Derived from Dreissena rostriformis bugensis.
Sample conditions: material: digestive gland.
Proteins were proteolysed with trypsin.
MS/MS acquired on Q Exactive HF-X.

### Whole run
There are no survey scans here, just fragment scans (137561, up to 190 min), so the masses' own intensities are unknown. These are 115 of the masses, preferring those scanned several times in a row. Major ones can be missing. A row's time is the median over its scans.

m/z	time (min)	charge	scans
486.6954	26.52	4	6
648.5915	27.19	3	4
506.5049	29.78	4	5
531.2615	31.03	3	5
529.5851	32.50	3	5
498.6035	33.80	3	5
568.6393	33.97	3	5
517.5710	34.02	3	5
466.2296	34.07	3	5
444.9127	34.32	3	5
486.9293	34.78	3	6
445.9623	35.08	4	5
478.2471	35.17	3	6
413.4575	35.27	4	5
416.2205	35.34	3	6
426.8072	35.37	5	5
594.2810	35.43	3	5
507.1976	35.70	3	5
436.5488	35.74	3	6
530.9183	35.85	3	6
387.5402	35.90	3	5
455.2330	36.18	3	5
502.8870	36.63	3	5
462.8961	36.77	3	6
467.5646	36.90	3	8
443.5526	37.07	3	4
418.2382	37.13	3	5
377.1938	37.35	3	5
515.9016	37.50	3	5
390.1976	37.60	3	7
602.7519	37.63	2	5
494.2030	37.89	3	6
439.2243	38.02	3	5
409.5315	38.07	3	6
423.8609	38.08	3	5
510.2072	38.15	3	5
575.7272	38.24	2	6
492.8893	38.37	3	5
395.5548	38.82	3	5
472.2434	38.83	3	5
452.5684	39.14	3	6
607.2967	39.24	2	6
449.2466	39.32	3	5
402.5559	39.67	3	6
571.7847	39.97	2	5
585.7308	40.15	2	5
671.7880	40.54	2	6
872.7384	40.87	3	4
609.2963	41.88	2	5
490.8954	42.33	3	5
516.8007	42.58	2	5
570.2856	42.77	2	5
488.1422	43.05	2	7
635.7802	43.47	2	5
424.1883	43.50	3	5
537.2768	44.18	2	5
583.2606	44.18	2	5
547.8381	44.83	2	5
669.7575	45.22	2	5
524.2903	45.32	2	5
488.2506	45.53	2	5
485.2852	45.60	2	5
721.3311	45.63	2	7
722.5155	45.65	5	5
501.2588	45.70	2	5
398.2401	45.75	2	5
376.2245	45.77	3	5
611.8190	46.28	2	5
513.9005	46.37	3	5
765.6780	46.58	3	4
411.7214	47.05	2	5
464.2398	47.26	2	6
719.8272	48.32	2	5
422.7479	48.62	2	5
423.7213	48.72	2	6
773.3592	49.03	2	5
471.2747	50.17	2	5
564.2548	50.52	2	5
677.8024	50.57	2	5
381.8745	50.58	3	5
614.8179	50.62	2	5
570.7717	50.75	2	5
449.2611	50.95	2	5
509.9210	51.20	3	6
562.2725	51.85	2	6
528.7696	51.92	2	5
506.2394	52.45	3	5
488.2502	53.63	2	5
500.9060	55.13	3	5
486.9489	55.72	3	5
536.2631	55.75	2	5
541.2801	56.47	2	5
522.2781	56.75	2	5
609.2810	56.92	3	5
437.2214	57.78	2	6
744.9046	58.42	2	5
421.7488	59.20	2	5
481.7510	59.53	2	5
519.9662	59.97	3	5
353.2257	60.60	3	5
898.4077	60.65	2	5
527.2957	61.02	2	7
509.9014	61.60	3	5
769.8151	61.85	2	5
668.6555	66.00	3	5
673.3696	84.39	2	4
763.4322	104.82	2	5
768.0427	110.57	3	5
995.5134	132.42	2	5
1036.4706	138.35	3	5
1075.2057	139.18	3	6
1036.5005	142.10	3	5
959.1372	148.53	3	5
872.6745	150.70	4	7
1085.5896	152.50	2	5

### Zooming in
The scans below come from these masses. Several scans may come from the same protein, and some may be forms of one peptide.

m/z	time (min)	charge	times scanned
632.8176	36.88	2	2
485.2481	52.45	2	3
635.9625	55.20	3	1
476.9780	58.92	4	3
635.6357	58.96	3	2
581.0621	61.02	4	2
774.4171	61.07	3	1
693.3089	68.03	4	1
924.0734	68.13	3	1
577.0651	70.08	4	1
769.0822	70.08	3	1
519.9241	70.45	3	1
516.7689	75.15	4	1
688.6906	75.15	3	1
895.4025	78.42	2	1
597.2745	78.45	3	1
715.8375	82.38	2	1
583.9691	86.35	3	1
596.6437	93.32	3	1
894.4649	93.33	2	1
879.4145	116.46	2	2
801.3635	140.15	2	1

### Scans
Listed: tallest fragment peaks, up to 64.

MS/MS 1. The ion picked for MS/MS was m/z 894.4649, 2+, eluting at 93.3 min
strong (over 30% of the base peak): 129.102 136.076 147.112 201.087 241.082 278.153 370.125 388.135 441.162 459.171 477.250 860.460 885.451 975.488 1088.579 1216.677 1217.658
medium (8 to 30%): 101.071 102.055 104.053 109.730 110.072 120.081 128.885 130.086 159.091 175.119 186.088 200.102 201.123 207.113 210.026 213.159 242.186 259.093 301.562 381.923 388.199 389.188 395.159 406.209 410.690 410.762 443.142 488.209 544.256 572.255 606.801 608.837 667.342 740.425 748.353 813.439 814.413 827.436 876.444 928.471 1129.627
Peak annotations: immonium Q 101.071, a1 102.055, immonium M 104.053, y1-H2O 129.102, y1-NH3 130.086, y1 147.112, internal AQ 200.102, internal EA 201.087, b2-H2O 241.082, internal IK 242.186, b2 259.093, y2 278.153, b3-H2O 370.125, b3 388.135, y3-H2O 388.199, y3-NH3 389.188, y3 406.209, b4-H2O 441.162, b4 459.171, y4 477.250, b5 572.255, b11²⁺ 606.801, y11²⁺ 608.837, b7 813.439, y8 860.460, precursor-H2O²⁺ 885.451, b8 928.471, y9 975.488, y10 1088.579, y11 1216.677
Proposed peptides:
* EEEAIKLDGLNVAQMK	very strong
From: Histidine kinase/HSP90-like ATPase domain-containing protein (DPMN_005153, A0A9D4MS56, Dreissena polymorpha)

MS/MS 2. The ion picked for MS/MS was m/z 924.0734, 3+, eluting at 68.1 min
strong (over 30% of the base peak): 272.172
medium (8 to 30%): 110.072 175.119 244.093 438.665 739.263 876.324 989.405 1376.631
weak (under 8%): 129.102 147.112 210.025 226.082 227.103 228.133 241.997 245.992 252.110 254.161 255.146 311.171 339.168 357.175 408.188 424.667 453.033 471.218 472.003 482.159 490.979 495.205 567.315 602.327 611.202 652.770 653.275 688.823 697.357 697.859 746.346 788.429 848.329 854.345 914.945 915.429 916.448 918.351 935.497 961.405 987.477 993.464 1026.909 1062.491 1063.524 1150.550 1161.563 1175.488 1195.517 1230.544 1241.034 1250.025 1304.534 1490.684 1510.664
Peak annotations: none made
Proposed peptides: unidentified

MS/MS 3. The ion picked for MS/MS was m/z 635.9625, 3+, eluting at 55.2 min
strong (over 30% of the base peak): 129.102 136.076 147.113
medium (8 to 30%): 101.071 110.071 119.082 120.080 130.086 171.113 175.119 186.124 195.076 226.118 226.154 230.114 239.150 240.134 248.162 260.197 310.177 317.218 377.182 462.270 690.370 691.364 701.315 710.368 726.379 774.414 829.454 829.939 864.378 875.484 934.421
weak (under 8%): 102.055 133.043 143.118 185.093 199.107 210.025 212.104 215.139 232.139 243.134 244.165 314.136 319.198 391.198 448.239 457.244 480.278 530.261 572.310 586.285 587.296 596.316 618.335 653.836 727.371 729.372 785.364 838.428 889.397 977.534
Peak annotations: immonium E 102.055, immonium F 120.080, y1-H2O 129.102, y1-NH3 130.086, immonium Y 136.076, y1 147.113, b2 226.154, y2 310.177, internal PTD 314.136, y3 457.244, y4 586.285, y5 701.315, b7 785.364, y6 864.378, y14²⁺ 889.397
Proposed peptides:
* KPTDVEDKEYN[Deamidated]EFYK	very strong
From: Histidine kinase/HSP90-like ATPase domain-containing protein (DPMN_005153, A0A9D4MS56, Dreissena polymorpha)

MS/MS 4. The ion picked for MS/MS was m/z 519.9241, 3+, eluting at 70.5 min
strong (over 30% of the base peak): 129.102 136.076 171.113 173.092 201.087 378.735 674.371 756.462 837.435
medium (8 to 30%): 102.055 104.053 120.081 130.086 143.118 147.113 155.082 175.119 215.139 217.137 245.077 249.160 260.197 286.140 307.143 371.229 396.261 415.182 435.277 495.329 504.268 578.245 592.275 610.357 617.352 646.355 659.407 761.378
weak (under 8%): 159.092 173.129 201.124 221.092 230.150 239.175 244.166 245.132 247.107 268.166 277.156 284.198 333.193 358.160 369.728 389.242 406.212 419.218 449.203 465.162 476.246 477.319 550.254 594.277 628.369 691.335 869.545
Peak annotations: immonium E 102.055, immonium F 120.081, y1-H2O 129.102, y1-NH3 130.086, immonium Y 136.076, y1 147.113, immonium W 159.092, y2 333.193, b3 371.229, y9²⁺ 594.277
Proposed peptides:
* KIEGEDYDKFWK	strong
From: Histidine kinase/HSP90-like ATPase domain-containing protein (DPMN_005153, A0A9D4MS56, Dreissena polymorpha)

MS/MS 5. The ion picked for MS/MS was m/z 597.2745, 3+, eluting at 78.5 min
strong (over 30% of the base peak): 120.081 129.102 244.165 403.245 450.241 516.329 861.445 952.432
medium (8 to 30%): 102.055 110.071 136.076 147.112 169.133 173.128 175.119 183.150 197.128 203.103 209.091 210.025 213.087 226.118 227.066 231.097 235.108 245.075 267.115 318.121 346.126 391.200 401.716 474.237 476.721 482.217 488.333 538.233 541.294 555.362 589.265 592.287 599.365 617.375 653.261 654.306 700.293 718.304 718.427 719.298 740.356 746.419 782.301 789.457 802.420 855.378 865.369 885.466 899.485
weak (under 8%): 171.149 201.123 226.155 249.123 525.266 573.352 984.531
Peak annotations: immonium E 102.055, b2-NH3²⁺ 120.081, y1-H2O 129.102, y1 147.112, y2-H2O 226.155, y2 244.165, internal TED 346.126, y3 391.200, b3 403.245, y4-CH4SO 474.237, a4 488.333, b4 516.329, y4 538.233, y5-CH4SO 589.265, b5-H2O 599.365, b5 617.375, y5 653.261, y6-CH4SO 718.304, a6 718.427, b6 746.419, y6 782.301, b7 861.445, y7-CH4SO 865.369
Proposed peptides:
* RVFITEDFEDM[Oxidation]M[Oxidation]PK	very strong
From: Histidine kinase/HSP90-like ATPase domain-containing protein (DPMN_005153, A0A9D4MS56, Dreissena polymorpha)

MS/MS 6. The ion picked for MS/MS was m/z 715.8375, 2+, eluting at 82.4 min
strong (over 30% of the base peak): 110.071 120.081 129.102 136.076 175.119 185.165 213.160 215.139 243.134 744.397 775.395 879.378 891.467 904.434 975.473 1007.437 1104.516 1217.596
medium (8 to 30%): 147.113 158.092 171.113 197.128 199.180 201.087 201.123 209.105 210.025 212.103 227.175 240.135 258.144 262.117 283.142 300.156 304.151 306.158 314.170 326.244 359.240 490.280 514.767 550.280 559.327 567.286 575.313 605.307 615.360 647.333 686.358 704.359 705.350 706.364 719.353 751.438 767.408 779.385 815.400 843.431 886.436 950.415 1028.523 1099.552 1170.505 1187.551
Peak annotations: immonium F 120.081, y1-H2O 129.102, immonium Y 136.076, y1 147.113, a2 215.139, b2 243.134, b3 300.156, y5-NH3 706.364, y6 886.436, b8 950.415, y9-NH3 1170.505, y9 1187.551
Proposed peptides:
* IEGEDYDKFWK selected as M+1	weak
From: Histidine kinase/HSP90-like ATPase domain-containing protein (DPMN_005153, A0A9D4MS56, Dreissena polymorpha), if the peptide is right

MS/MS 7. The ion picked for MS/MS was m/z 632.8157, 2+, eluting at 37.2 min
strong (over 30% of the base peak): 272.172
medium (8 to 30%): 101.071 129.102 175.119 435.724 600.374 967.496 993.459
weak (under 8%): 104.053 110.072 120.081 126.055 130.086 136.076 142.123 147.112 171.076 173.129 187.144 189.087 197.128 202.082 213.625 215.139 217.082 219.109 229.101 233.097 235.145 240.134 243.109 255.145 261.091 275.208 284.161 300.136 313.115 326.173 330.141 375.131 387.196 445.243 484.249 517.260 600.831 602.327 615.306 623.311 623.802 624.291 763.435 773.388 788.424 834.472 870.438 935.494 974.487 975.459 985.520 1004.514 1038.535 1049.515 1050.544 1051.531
Peak annotations: immonium Q 101.071, immonium F 120.081, y1 175.119, b2 202.082, internal NQ 243.109, y2-NH3 255.145, y2 272.172, b3-NH3 313.115, b3 330.141, y3 387.196, y5 602.327, y7 788.424, y8 935.494, b9-H2O 975.459, b9 993.459
Proposed peptides:
* SNQFSVSKDPR	very strong
From: Histidine kinase/HSP90-like ATPase domain-containing protein (DPMN_005153, A0A9D4MS56, Dreissena polymorpha)

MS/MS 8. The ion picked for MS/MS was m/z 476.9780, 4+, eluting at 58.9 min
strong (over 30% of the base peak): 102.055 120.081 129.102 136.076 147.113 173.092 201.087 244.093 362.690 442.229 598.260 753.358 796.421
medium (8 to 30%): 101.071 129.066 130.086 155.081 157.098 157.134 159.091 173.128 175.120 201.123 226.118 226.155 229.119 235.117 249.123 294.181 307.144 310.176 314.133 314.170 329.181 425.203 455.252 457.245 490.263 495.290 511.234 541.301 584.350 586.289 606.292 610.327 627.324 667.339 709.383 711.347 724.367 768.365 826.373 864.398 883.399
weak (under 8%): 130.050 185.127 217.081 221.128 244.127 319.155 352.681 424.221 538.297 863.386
Relative to scan 3, this peptide measures about 0.98 Da lighter. Recurring here: that scan's b2, y1, y2, y3 and y4. Moved by the same mass: that scan's y6 to 863.386.
Peak annotations: immonium E 102.055, immonium F 120.081, y1-H2O 129.102, y1-NH3 130.086, immonium Y 136.076, y1 147.113, b2 226.155, y2 310.176, internal PTD 314.133, b4-H2O 424.221, b4-NH3 425.203, b4 442.229, y3 457.245, b5 541.301, y4 586.289, y6 863.386
Proposed peptides:
* KPTDVEDKEYNEFYK	very strong
From: Histidine kinase/HSP90-like ATPase domain-containing protein (DPMN_005153, A0A9D4MS56, Dreissena polymorpha)

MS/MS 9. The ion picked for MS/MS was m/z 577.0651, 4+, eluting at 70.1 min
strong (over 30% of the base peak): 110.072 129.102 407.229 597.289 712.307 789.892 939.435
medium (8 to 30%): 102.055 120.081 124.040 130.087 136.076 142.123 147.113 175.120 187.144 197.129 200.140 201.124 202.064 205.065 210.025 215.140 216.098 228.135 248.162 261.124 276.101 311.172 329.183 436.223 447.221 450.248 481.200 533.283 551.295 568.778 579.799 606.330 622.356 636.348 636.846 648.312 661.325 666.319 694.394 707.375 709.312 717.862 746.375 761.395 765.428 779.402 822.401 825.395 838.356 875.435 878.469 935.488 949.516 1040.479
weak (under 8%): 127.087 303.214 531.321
Peak annotations: immonium H 110.072, y1-H2O 129.102, y1-NH3 130.087, y1 147.113, y2 248.162, y4 436.223, y6 606.330, b11²⁺ 636.348, b11²⁺ isotope 636.846, y7 707.375, y8 822.401, y9 935.488
Proposed peptides:
* IKADKDNHVLHVIDTGIGMTK	strong
From: Histidine kinase/HSP90-like ATPase domain-containing protein (DPMN_005153, A0A9D4MS56, Dreissena polymorpha)
Likely interfering peptide: LTNLDM[Oxidation]FQR (2+), giving y1 175.120, b2 215.140, b3 329.183, y3 450.248, y5 712.307, y6 825.395, y7 939.435, y8 1040.479

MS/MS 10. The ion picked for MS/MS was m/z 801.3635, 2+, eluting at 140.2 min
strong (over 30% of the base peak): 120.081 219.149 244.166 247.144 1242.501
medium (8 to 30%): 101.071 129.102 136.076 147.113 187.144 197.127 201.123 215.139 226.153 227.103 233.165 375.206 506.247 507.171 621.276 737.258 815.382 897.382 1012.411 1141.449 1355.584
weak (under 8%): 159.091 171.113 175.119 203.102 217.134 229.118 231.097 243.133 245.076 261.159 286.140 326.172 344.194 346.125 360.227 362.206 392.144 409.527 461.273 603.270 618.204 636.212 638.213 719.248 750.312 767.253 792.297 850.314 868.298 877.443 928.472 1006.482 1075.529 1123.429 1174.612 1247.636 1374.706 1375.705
Peak annotations: immonium F 120.081, y1-H2O 129.102, y1 147.113, internal IT-CO 187.144, internal IT-H2O 197.127, internal TE-CO 203.102, internal IT 215.139, a2 219.149, y2-H2O 226.153, internal TE 231.097, internal FI-CO 233.165, y2 244.166, internal ED 245.076, b2 247.144, internal FI 261.159, internal FIT-H2O 344.194, internal TED 346.125, b3 360.227, internal FIT 362.206, y3 375.206, internal EDF 392.144, b4 461.273, y4 506.247, internal DFED 507.171, y5 621.276, y6 750.312, y7 897.382, y8 1012.411, y9 1141.449, y10 1242.501, y11 1355.584
Proposed peptides:
* VFITEDFEDMMPK	very strong
From: Histidine kinase/HSP90-like ATPase domain-containing protein (DPMN_005153, A0A9D4MS56, Dreissena polymorpha)

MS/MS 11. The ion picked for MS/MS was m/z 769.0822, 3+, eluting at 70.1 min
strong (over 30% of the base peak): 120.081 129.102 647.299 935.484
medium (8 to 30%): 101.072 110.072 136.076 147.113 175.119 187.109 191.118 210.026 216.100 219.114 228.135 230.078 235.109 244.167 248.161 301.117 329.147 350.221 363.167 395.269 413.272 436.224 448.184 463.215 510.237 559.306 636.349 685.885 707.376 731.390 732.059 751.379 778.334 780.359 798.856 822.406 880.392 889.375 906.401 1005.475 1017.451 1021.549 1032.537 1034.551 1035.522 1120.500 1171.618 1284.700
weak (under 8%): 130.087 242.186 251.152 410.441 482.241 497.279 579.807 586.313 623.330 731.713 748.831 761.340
Same neutral mass as scan 9, at another charge and at about the same time. Shared peaks include scan 9's b11²⁺, y1, y2, y4, y7, y8 and y9.
Peak annotations: immonium H 110.072, y1-H2O 129.102, y1-NH3 130.087, y1 147.113, internal GIG 228.135, b2 242.186, y2 248.161, internal HVL 350.221, y4 436.224, b10-NH3²⁺ 559.306, y11²⁺ 586.313, b11²⁺ 636.349, b12²⁺ 685.885, y7 707.376, y20³⁺ 731.390, y8 822.406, y9 935.484, b9 1021.549, y19²⁺ 1032.537, y10 1034.551, y11 1171.618, y12 1284.700
Proposed peptides:
* IKADKDNHVLHVIDTGIGMTK	very strong
From: Histidine kinase/HSP90-like ATPase domain-containing protein (DPMN_005153, A0A9D4MS56, Dreissena polymorpha)

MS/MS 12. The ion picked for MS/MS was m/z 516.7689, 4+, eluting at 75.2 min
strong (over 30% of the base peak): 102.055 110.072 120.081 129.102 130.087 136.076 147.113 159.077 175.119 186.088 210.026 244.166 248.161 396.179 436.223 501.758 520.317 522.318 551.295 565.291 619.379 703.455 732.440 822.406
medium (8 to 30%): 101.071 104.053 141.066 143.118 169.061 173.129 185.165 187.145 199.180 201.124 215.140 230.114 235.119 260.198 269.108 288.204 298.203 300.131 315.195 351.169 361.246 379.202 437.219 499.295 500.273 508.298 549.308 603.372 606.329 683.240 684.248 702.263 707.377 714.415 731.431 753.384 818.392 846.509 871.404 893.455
Relative to scan 11, the neutral mass is about 241.18 Da lighter. The peaks in common include scan 11's y1, y2, y4, y7 and y8. Shifted by that mass, divided by the ion's charge: that scan's b12²⁺ to 565.291 (b10²⁺ here).
Peak annotations: immonium M 104.053, immonium H 110.072, y1-H2O 129.102, y1-NH3 130.087, y1 147.113, a2 159.077, b2-H2O 169.061, y2 248.161, y3 379.202, y4 436.223, y5 549.308, b10²⁺ 565.291, y6 606.329, y7 707.377, y8 822.406, b8 893.455
Proposed peptides:
* ADKDNHVLHVIDTGIGMTK	very strong
From: Histidine kinase/HSP90-like ATPase domain-containing protein (DPMN_005153, A0A9D4MS56, Dreissena polymorpha)

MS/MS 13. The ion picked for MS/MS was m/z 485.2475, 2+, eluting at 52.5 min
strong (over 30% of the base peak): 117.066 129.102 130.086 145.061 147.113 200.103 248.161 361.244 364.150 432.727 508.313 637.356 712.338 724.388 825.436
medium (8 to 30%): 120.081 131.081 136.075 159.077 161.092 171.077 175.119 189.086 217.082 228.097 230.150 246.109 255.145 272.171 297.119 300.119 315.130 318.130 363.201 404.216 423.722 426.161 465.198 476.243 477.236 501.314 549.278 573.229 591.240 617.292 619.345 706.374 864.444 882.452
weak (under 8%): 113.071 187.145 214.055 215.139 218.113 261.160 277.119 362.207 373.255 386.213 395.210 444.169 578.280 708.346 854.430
Peak annotations: a2 117.066, immonium F 120.081, y1-H2O 129.102, y1-NH3 130.086, internal GT-CO 131.081, b2 145.061, y1 147.113, internal GT 159.077, internal TS-CO 161.092, internal TS-H2O 171.077, internal LT-CO 187.145, internal TS 189.086, internal LT 215.139, internal SE 217.082, a3 218.113, b3-H2O 228.097, y2-H2O 230.150, b3 246.109, y2 248.161, internal FL 261.160, internal EF 277.119, internal TSE-H2O 300.119, b4-H2O 315.130, internal TSE 318.130, y3 361.244, internal FLT 362.207, internal SEF 364.150, y7-H2O²⁺ 404.216, y8-H2O²⁺ 432.727, b5-H2O 444.169, internal TSEF 465.198, precursor-H2O²⁺ 476.243, internal SEFL 477.236, y4 508.313, b6-H2O 591.240, y5-H2O 619.345, y5 637.356, y6-H2O 706.374, y6 724.388, y7 825.436, y8-H2O 864.444, y8 882.452
Proposed peptides:
* SGTSEFLTK	very strong
From: Histidine kinase/HSP90-like ATPase domain-containing protein (DPMN_005153, A0A9D4MS56, Dreissena polymorpha)

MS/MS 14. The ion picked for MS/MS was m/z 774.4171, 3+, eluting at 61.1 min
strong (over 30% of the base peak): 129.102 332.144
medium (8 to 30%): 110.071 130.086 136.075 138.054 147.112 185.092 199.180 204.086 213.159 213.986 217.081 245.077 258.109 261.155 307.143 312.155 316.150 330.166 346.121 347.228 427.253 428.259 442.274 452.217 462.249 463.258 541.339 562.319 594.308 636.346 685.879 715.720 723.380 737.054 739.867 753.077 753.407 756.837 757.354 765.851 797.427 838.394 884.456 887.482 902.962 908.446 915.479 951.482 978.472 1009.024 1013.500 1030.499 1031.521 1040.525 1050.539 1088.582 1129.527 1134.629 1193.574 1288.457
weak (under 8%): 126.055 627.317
Compared with scan 9, this peptide measures about 16.00 Da heavier. Recurring here: scan 9's b11²⁺ and y1. Shifted by that mass: that scan's y4 to 452.217, y8 to 838.394, y9 to 951.482.
Peak annotations: immonium H 110.071, y1-H2O 129.102, y1-NH3 130.086, y1 147.112, internal IDT-H2O 312.155, internal IDT 330.166, y4 452.217, y11²⁺ 594.308, b11²⁺ 636.346, b12²⁺ 685.879, precursor-CH4SO³⁺ 753.077, precursor-CH4SO³⁺ isotope 753.407, y8 838.394, y9-CH4SO 887.482, y9 951.482, y19-H2O²⁺ 1031.521, y19²⁺ 1040.525, y10 1050.539, b10 1134.629
Proposed peptides:
* IKADKDNHVLHVIDTGIGM[Oxidation]TK	strong
From: Histidine kinase/HSP90-like ATPase domain-containing protein (DPMN_005153, A0A9D4MS56, Dreissena polymorpha)

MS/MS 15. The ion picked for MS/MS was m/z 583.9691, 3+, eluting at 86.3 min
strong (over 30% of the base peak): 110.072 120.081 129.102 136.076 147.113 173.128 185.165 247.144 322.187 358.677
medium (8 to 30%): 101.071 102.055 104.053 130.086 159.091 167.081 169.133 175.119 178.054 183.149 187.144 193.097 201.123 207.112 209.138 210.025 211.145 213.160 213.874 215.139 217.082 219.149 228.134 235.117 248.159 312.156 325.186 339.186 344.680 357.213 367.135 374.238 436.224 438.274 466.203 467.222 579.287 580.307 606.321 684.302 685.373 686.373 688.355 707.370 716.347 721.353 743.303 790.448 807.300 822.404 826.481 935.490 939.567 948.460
Compared with scan 12, this peptide measures about 314.16 Da lighter. Recurring here: that scan's y1, y2, y4, y6, y7 and y8. Moved by the same mass: scan 12's b8 to 579.287 (b5 here).
Peak annotations: immonium M 104.053, immonium H 110.072, y1-H2O 129.102, y1-NH3 130.086, y1 147.113, internal GIG 228.134, y2 248.159, b6²⁺ 358.677, b3 367.135, y4 436.224, b4 466.203, b5 579.287, y6 606.321, a6 688.355, y7 707.370, b6 716.347, y8 822.404, y9 935.490
Proposed peptides:
* DNHVLHVIDTGIGMTK	very strong
From: Histidine kinase/HSP90-like ATPase domain-containing protein (DPMN_005153, A0A9D4MS56, Dreissena polymorpha)

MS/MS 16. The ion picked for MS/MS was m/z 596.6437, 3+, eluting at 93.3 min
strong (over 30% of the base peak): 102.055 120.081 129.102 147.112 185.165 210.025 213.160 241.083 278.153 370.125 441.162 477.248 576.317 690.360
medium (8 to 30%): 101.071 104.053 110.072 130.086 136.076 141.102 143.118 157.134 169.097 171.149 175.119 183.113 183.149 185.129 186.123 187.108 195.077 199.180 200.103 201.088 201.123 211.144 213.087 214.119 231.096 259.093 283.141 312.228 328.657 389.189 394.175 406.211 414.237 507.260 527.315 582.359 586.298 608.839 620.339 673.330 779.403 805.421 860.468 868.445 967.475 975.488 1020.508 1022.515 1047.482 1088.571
The same neutral mass as scan 1, at another charge and at about the same time. Recurring here: that scan's y1, y2, y3, y4, y8, y9, y10 and y11²⁺.
Peak annotations: immonium Q 101.071, a1 102.055, immonium M 104.053, y1-H2O 129.102, y1-NH3 130.086, y1 147.112, a2 231.096, b2-H2O 241.083, b2 259.093, y2 278.153, b3-H2O 370.125, y3-NH3 389.189, y3 406.211, internal KLDG 414.237, b4-H2O 441.162, y4 477.248, y5 576.317, y11²⁺ 608.839, y6-NH3 673.330, y6 690.360, y8 860.468, b9-H2O 967.475, y9 975.488, y10 1088.571
Proposed peptides:
* EEEAIKLDGLNVAQMK	very strong
From: Histidine kinase/HSP90-like ATPase domain-containing protein (DPMN_005153, A0A9D4MS56, Dreissena polymorpha)

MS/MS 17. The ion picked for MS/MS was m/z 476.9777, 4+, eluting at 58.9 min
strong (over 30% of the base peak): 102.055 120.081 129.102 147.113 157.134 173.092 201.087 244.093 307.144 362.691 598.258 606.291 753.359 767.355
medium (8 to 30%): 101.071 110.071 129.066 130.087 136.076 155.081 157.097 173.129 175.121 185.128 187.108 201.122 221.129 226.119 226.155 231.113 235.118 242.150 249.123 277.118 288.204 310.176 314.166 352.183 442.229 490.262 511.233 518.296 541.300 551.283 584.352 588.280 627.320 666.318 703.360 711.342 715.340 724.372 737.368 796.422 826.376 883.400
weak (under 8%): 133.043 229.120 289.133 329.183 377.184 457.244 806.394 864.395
The same precursor as scan 8 and at about the same time. The peaks in common include that scan's b2, b4, b5, y1, y2 and y3.
Peak annotations: immonium E 102.055, immonium F 120.081, y1-H2O 129.102, y1-NH3 130.087, immonium Y 136.076, y1 147.113, b2 226.155, y2 310.176, b4 442.229, y3 457.244, b5 541.300, b7-H2O 767.355
Proposed peptides:
* KPTDVEDKEYNEFYK	strong
From: Histidine kinase/HSP90-like ATPase domain-containing protein (DPMN_005153, A0A9D4MS56, Dreissena polymorpha)

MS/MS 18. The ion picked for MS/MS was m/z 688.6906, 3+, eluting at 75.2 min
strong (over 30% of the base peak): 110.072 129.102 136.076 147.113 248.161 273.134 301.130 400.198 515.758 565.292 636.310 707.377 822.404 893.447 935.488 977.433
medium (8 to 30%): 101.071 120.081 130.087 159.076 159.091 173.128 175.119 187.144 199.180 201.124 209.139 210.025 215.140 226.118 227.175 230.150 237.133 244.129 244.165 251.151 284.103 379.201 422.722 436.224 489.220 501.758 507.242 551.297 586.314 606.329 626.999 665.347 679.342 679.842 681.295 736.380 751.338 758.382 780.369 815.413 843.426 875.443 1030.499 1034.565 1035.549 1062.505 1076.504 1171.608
The same neutral mass as scan 12, at another charge and at about the same time. Shared peaks include scan 12's b10²⁺, y1, y2, y3, y4, y6, y7 and y8.
Peak annotations: immonium H 110.072, y1-H2O 129.102, y1-NH3 130.087, y1 147.113, a2 159.076, internal HV-CO 209.139, y2-H2O 230.150, internal HV 237.133, internal DK 244.129, y2 248.161, internal LH 251.151, y3 379.201, y4 436.224, b9-NH3²⁺ 507.242, b9²⁺ 515.758, b10²⁺ 565.292, y11²⁺ 586.314, y6 606.329, b12²⁺ 679.342, b12²⁺ isotope 679.842, b6 681.295, y7 707.377, b14²⁺ 758.382, b7 780.369, y8 822.404, b16²⁺ 843.426, b8 893.447, y9 935.488, b9 1030.499, y10 1034.565, y11 1171.608
Proposed peptides:
* ADKDNHVLHVIDTGIGMTK	very strong
From: Histidine kinase/HSP90-like ATPase domain-containing protein (DPMN_005153, A0A9D4MS56, Dreissena polymorpha)

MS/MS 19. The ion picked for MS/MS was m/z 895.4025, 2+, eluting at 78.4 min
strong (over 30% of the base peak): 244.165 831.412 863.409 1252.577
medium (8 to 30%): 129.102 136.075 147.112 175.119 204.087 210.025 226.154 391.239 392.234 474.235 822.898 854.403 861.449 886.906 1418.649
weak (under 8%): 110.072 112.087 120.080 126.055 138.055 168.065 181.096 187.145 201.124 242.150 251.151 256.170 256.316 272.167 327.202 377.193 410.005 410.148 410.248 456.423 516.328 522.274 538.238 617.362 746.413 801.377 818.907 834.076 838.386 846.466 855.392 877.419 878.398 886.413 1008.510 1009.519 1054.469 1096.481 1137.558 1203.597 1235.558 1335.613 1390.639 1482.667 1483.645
Same neutral mass as scan 5, in a different charge state and at about the same time. Recurring here: that scan's b4, b6, b7, y1, y2 and y4.
Peak annotations: immonium R-NH3 112.087, immonium F 120.080, y1-H2O 129.102, y1 147.112, y2-H2O 226.154, y2 244.165, y3-CH4SO 327.202, y4-CH4SO 474.235, b4 516.328, y4 538.238, b6 746.413, b7 861.449, precursor-CH4SO²⁺ 863.409, precursor-H2O²⁺ 886.413, precursor-NH3²⁺ 886.906, b8 1008.510, b8 isotope 1009.519, b9 1137.558, b10-NH3 1235.558, b10 1252.577, b11-CH4SO 1335.613
Proposed peptides:
* RVFITEDFEDM[Oxidation]M[Oxidation]PK	strong
From: Histidine kinase/HSP90-like ATPase domain-containing protein (DPMN_005153, A0A9D4MS56, Dreissena polymorpha)

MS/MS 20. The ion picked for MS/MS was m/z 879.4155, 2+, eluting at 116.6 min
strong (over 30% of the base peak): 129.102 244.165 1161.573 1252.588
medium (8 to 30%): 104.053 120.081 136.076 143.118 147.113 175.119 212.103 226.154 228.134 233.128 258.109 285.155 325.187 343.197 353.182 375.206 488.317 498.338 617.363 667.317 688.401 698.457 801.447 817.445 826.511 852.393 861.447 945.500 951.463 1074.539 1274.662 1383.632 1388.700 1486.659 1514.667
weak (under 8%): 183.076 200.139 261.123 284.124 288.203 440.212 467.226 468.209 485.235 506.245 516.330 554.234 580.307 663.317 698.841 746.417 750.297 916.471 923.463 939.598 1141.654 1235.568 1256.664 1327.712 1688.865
Compared with scan 19, this peptide measures about 31.97 Da lighter. Recurring here: scan 19's b4, b6, b7, b10, y1 and y2.
Peak annotations: immonium M 104.053, immonium F 120.081, y1-H2O 129.102, y1 147.113, y2-H2O 226.154, y2 244.165, y3 375.206, y4 506.245, b4 516.330, b6 746.417, b7 861.447, b10-NH3 1235.568, b10 1252.588, b11 1383.632, b12 1514.667
Proposed peptides:
* RVFITEDFEDMMPK	very strong
From: Histidine kinase/HSP90-like ATPase domain-containing protein (DPMN_005153, A0A9D4MS56, Dreissena polymorpha)

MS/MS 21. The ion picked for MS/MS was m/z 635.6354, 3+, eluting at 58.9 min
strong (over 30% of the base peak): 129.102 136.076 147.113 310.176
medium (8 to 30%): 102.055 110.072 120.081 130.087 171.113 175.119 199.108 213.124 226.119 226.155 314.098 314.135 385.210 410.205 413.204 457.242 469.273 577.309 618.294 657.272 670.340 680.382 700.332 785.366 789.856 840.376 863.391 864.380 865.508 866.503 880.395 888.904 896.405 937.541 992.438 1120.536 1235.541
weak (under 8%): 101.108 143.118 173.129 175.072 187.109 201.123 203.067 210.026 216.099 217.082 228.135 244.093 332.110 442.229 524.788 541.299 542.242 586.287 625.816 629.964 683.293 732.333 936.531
The same neutral mass as scan 8, in a different charge state and at about the same time. Recurring here: that scan's b2, b4, b5, y1, y2, y3, y4 and y6.
Peak annotations: a1 101.108, immonium E 102.055, immonium F 120.081, y1-H2O 129.102, y1-NH3 130.087, immonium Y 136.076, y1 147.113, internal PT-CO 171.113, internal PT 199.108, internal NE-CO 216.099, internal TD 217.082, b2 226.155, internal NE 244.093, y2 310.176, internal PTD 314.135, internal PTDV 413.204, b4 442.229, y3 457.242, b5 541.299, internal PTDVE 542.242, y4 586.287, precursor-NH3³⁺ 629.964, internal PTDVED 657.272, b6 670.340, y5 700.332, y11²⁺ 732.333, b7 785.366, y12²⁺ 789.856, y13²⁺ 840.376, y6 863.391, y14-NH3²⁺ 880.395, y14²⁺ 888.904, y7 992.438, y8 1120.536
Proposed peptides:
* KPTDVEDKEYNEFYK	very strong
From: Histidine kinase/HSP90-like ATPase domain-containing protein (DPMN_005153, A0A9D4MS56, Dreissena polymorpha)

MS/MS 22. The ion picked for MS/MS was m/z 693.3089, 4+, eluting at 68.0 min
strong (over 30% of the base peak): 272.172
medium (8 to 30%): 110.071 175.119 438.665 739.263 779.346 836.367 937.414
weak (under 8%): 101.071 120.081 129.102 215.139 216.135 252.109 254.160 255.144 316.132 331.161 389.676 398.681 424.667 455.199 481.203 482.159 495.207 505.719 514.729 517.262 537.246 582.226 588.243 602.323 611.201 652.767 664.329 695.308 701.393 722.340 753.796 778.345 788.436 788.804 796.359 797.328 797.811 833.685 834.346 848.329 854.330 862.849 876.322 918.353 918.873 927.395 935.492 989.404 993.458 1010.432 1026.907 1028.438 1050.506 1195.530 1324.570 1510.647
Peak annotations: none made
Proposed peptides: no confident match

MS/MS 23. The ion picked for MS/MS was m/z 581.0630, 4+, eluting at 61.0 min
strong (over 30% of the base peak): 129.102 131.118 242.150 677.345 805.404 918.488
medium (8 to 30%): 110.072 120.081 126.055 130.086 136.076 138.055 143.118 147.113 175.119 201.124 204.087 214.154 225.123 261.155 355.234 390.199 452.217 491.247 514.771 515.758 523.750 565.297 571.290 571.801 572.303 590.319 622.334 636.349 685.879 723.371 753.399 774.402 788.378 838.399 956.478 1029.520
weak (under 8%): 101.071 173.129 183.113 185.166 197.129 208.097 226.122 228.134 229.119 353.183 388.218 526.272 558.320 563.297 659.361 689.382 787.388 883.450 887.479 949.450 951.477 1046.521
The same neutral mass as scan 14, at another charge and at about the same time. The peaks in common include scan 14's b11²⁺, b12²⁺, y1, y4, y8 and y9.
Peak annotations: immonium H 110.072, y1-H2O 129.102, y1-NH3 130.086, y1 147.113, y7-H2O²⁺ 353.183, y4-CH4SO 388.218, y4 452.217, y5 565.297, b11²⁺ 636.349, b12²⁺ 685.879, y7 723.371, y8-CH4SO 774.402, y8 838.399, y16²⁺ 883.450, y9-CH4SO 887.479, y9 951.477
Proposed peptides:
* IKADKDNHVLHVIDTGIGM[Oxidation]TK	strong
From: Histidine kinase/HSP90-like ATPase domain-containing protein (DPMN_005153, A0A9D4MS56, Dreissena polymorpha)

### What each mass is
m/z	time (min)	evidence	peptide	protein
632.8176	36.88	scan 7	SNQFSVSKDPR	Histidine kinase/HSP90-like ATPase domain-containing protein (A0A9D4MS56)
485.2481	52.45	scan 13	SGTSEFLTK	Histidine kinase/HSP90-like ATPase domain-containing protein (A0A9D4MS56)
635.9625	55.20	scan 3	KPTDVEDKEYN[Deamidated]EFYK	Histidine kinase/HSP90-like ATPase domain-containing protein (A0A9D4MS56)
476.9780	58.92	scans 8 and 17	KPTDVEDKEYNEFYK	Histidine kinase/HSP90-like ATPase domain-containing protein (A0A9D4MS56)
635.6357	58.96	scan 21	KPTDVEDKEYNEFYK	Histidine kinase/HSP90-like ATPase domain-containing protein (A0A9D4MS56)
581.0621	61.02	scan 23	IKADKDNHVLHVIDTGIGM[Oxidation]TK	Histidine kinase/HSP90-like ATPase domain-containing protein (A0A9D4MS56)
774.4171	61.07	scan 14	IKADKDNHVLHVIDTGIGM[Oxidation]TK	Histidine kinase/HSP90-like ATPase domain-containing protein (A0A9D4MS56)
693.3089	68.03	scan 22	not assigned	-
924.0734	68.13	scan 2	not assigned	-
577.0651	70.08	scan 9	IKADKDNHVLHVIDTGIGMTK	Histidine kinase/HSP90-like ATPase domain-containing protein (A0A9D4MS56)
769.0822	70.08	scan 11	IKADKDNHVLHVIDTGIGMTK	Histidine kinase/HSP90-like ATPase domain-containing protein (A0A9D4MS56)
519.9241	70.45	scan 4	KIEGEDYDKFWK	Histidine kinase/HSP90-like ATPase domain-containing protein (A0A9D4MS56)
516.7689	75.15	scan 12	ADKDNHVLHVIDTGIGMTK	Histidine kinase/HSP90-like ATPase domain-containing protein (A0A9D4MS56)
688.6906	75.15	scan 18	ADKDNHVLHVIDTGIGMTK	Histidine kinase/HSP90-like ATPase domain-containing protein (A0A9D4MS56)
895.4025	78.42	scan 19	RVFITEDFEDM[Oxidation]M[Oxidation]PK	Histidine kinase/HSP90-like ATPase domain-containing protein (A0A9D4MS56)
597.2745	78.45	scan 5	RVFITEDFEDM[Oxidation]M[Oxidation]PK	Histidine kinase/HSP90-like ATPase domain-containing protein (A0A9D4MS56)
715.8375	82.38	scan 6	IEGEDYDKFWK selected as M+1 (only a guess)	Histidine kinase/HSP90-like ATPase domain-containing protein (A0A9D4MS56), if the peptide is right
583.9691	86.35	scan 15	DNHVLHVIDTGIGMTK	Histidine kinase/HSP90-like ATPase domain-containing protein (A0A9D4MS56)
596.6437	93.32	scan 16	EEEAIKLDGLNVAQMK	Histidine kinase/HSP90-like ATPase domain-containing protein (A0A9D4MS56)
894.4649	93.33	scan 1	EEEAIKLDGLNVAQMK	Histidine kinase/HSP90-like ATPase domain-containing protein (A0A9D4MS56)
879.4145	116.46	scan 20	RVFITEDFEDMMPK	Histidine kinase/HSP90-like ATPase domain-containing protein (A0A9D4MS56)
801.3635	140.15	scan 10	VFITEDFEDMMPK	Histidine kinase/HSP90-like ATPase domain-containing protein (A0A9D4MS56)

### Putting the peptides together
- Scans 1, 3, 4, 5, 7, 8, 9, 10, 11, 12, 13, 14, 15, 16, 17, 18, 19, 20, 21 and 23: 10 peptides of Histidine kinase/HSP90-like ATPase domain-containing protein (DPMN_005153, A0A9D4MS56, Dreissena polymorpha). These scans cover residues 52-67, 136-156, 169-177, 226-236, 348-362, 416-429 and 475-486 of its 798 residues. Scan 6 may belong here too.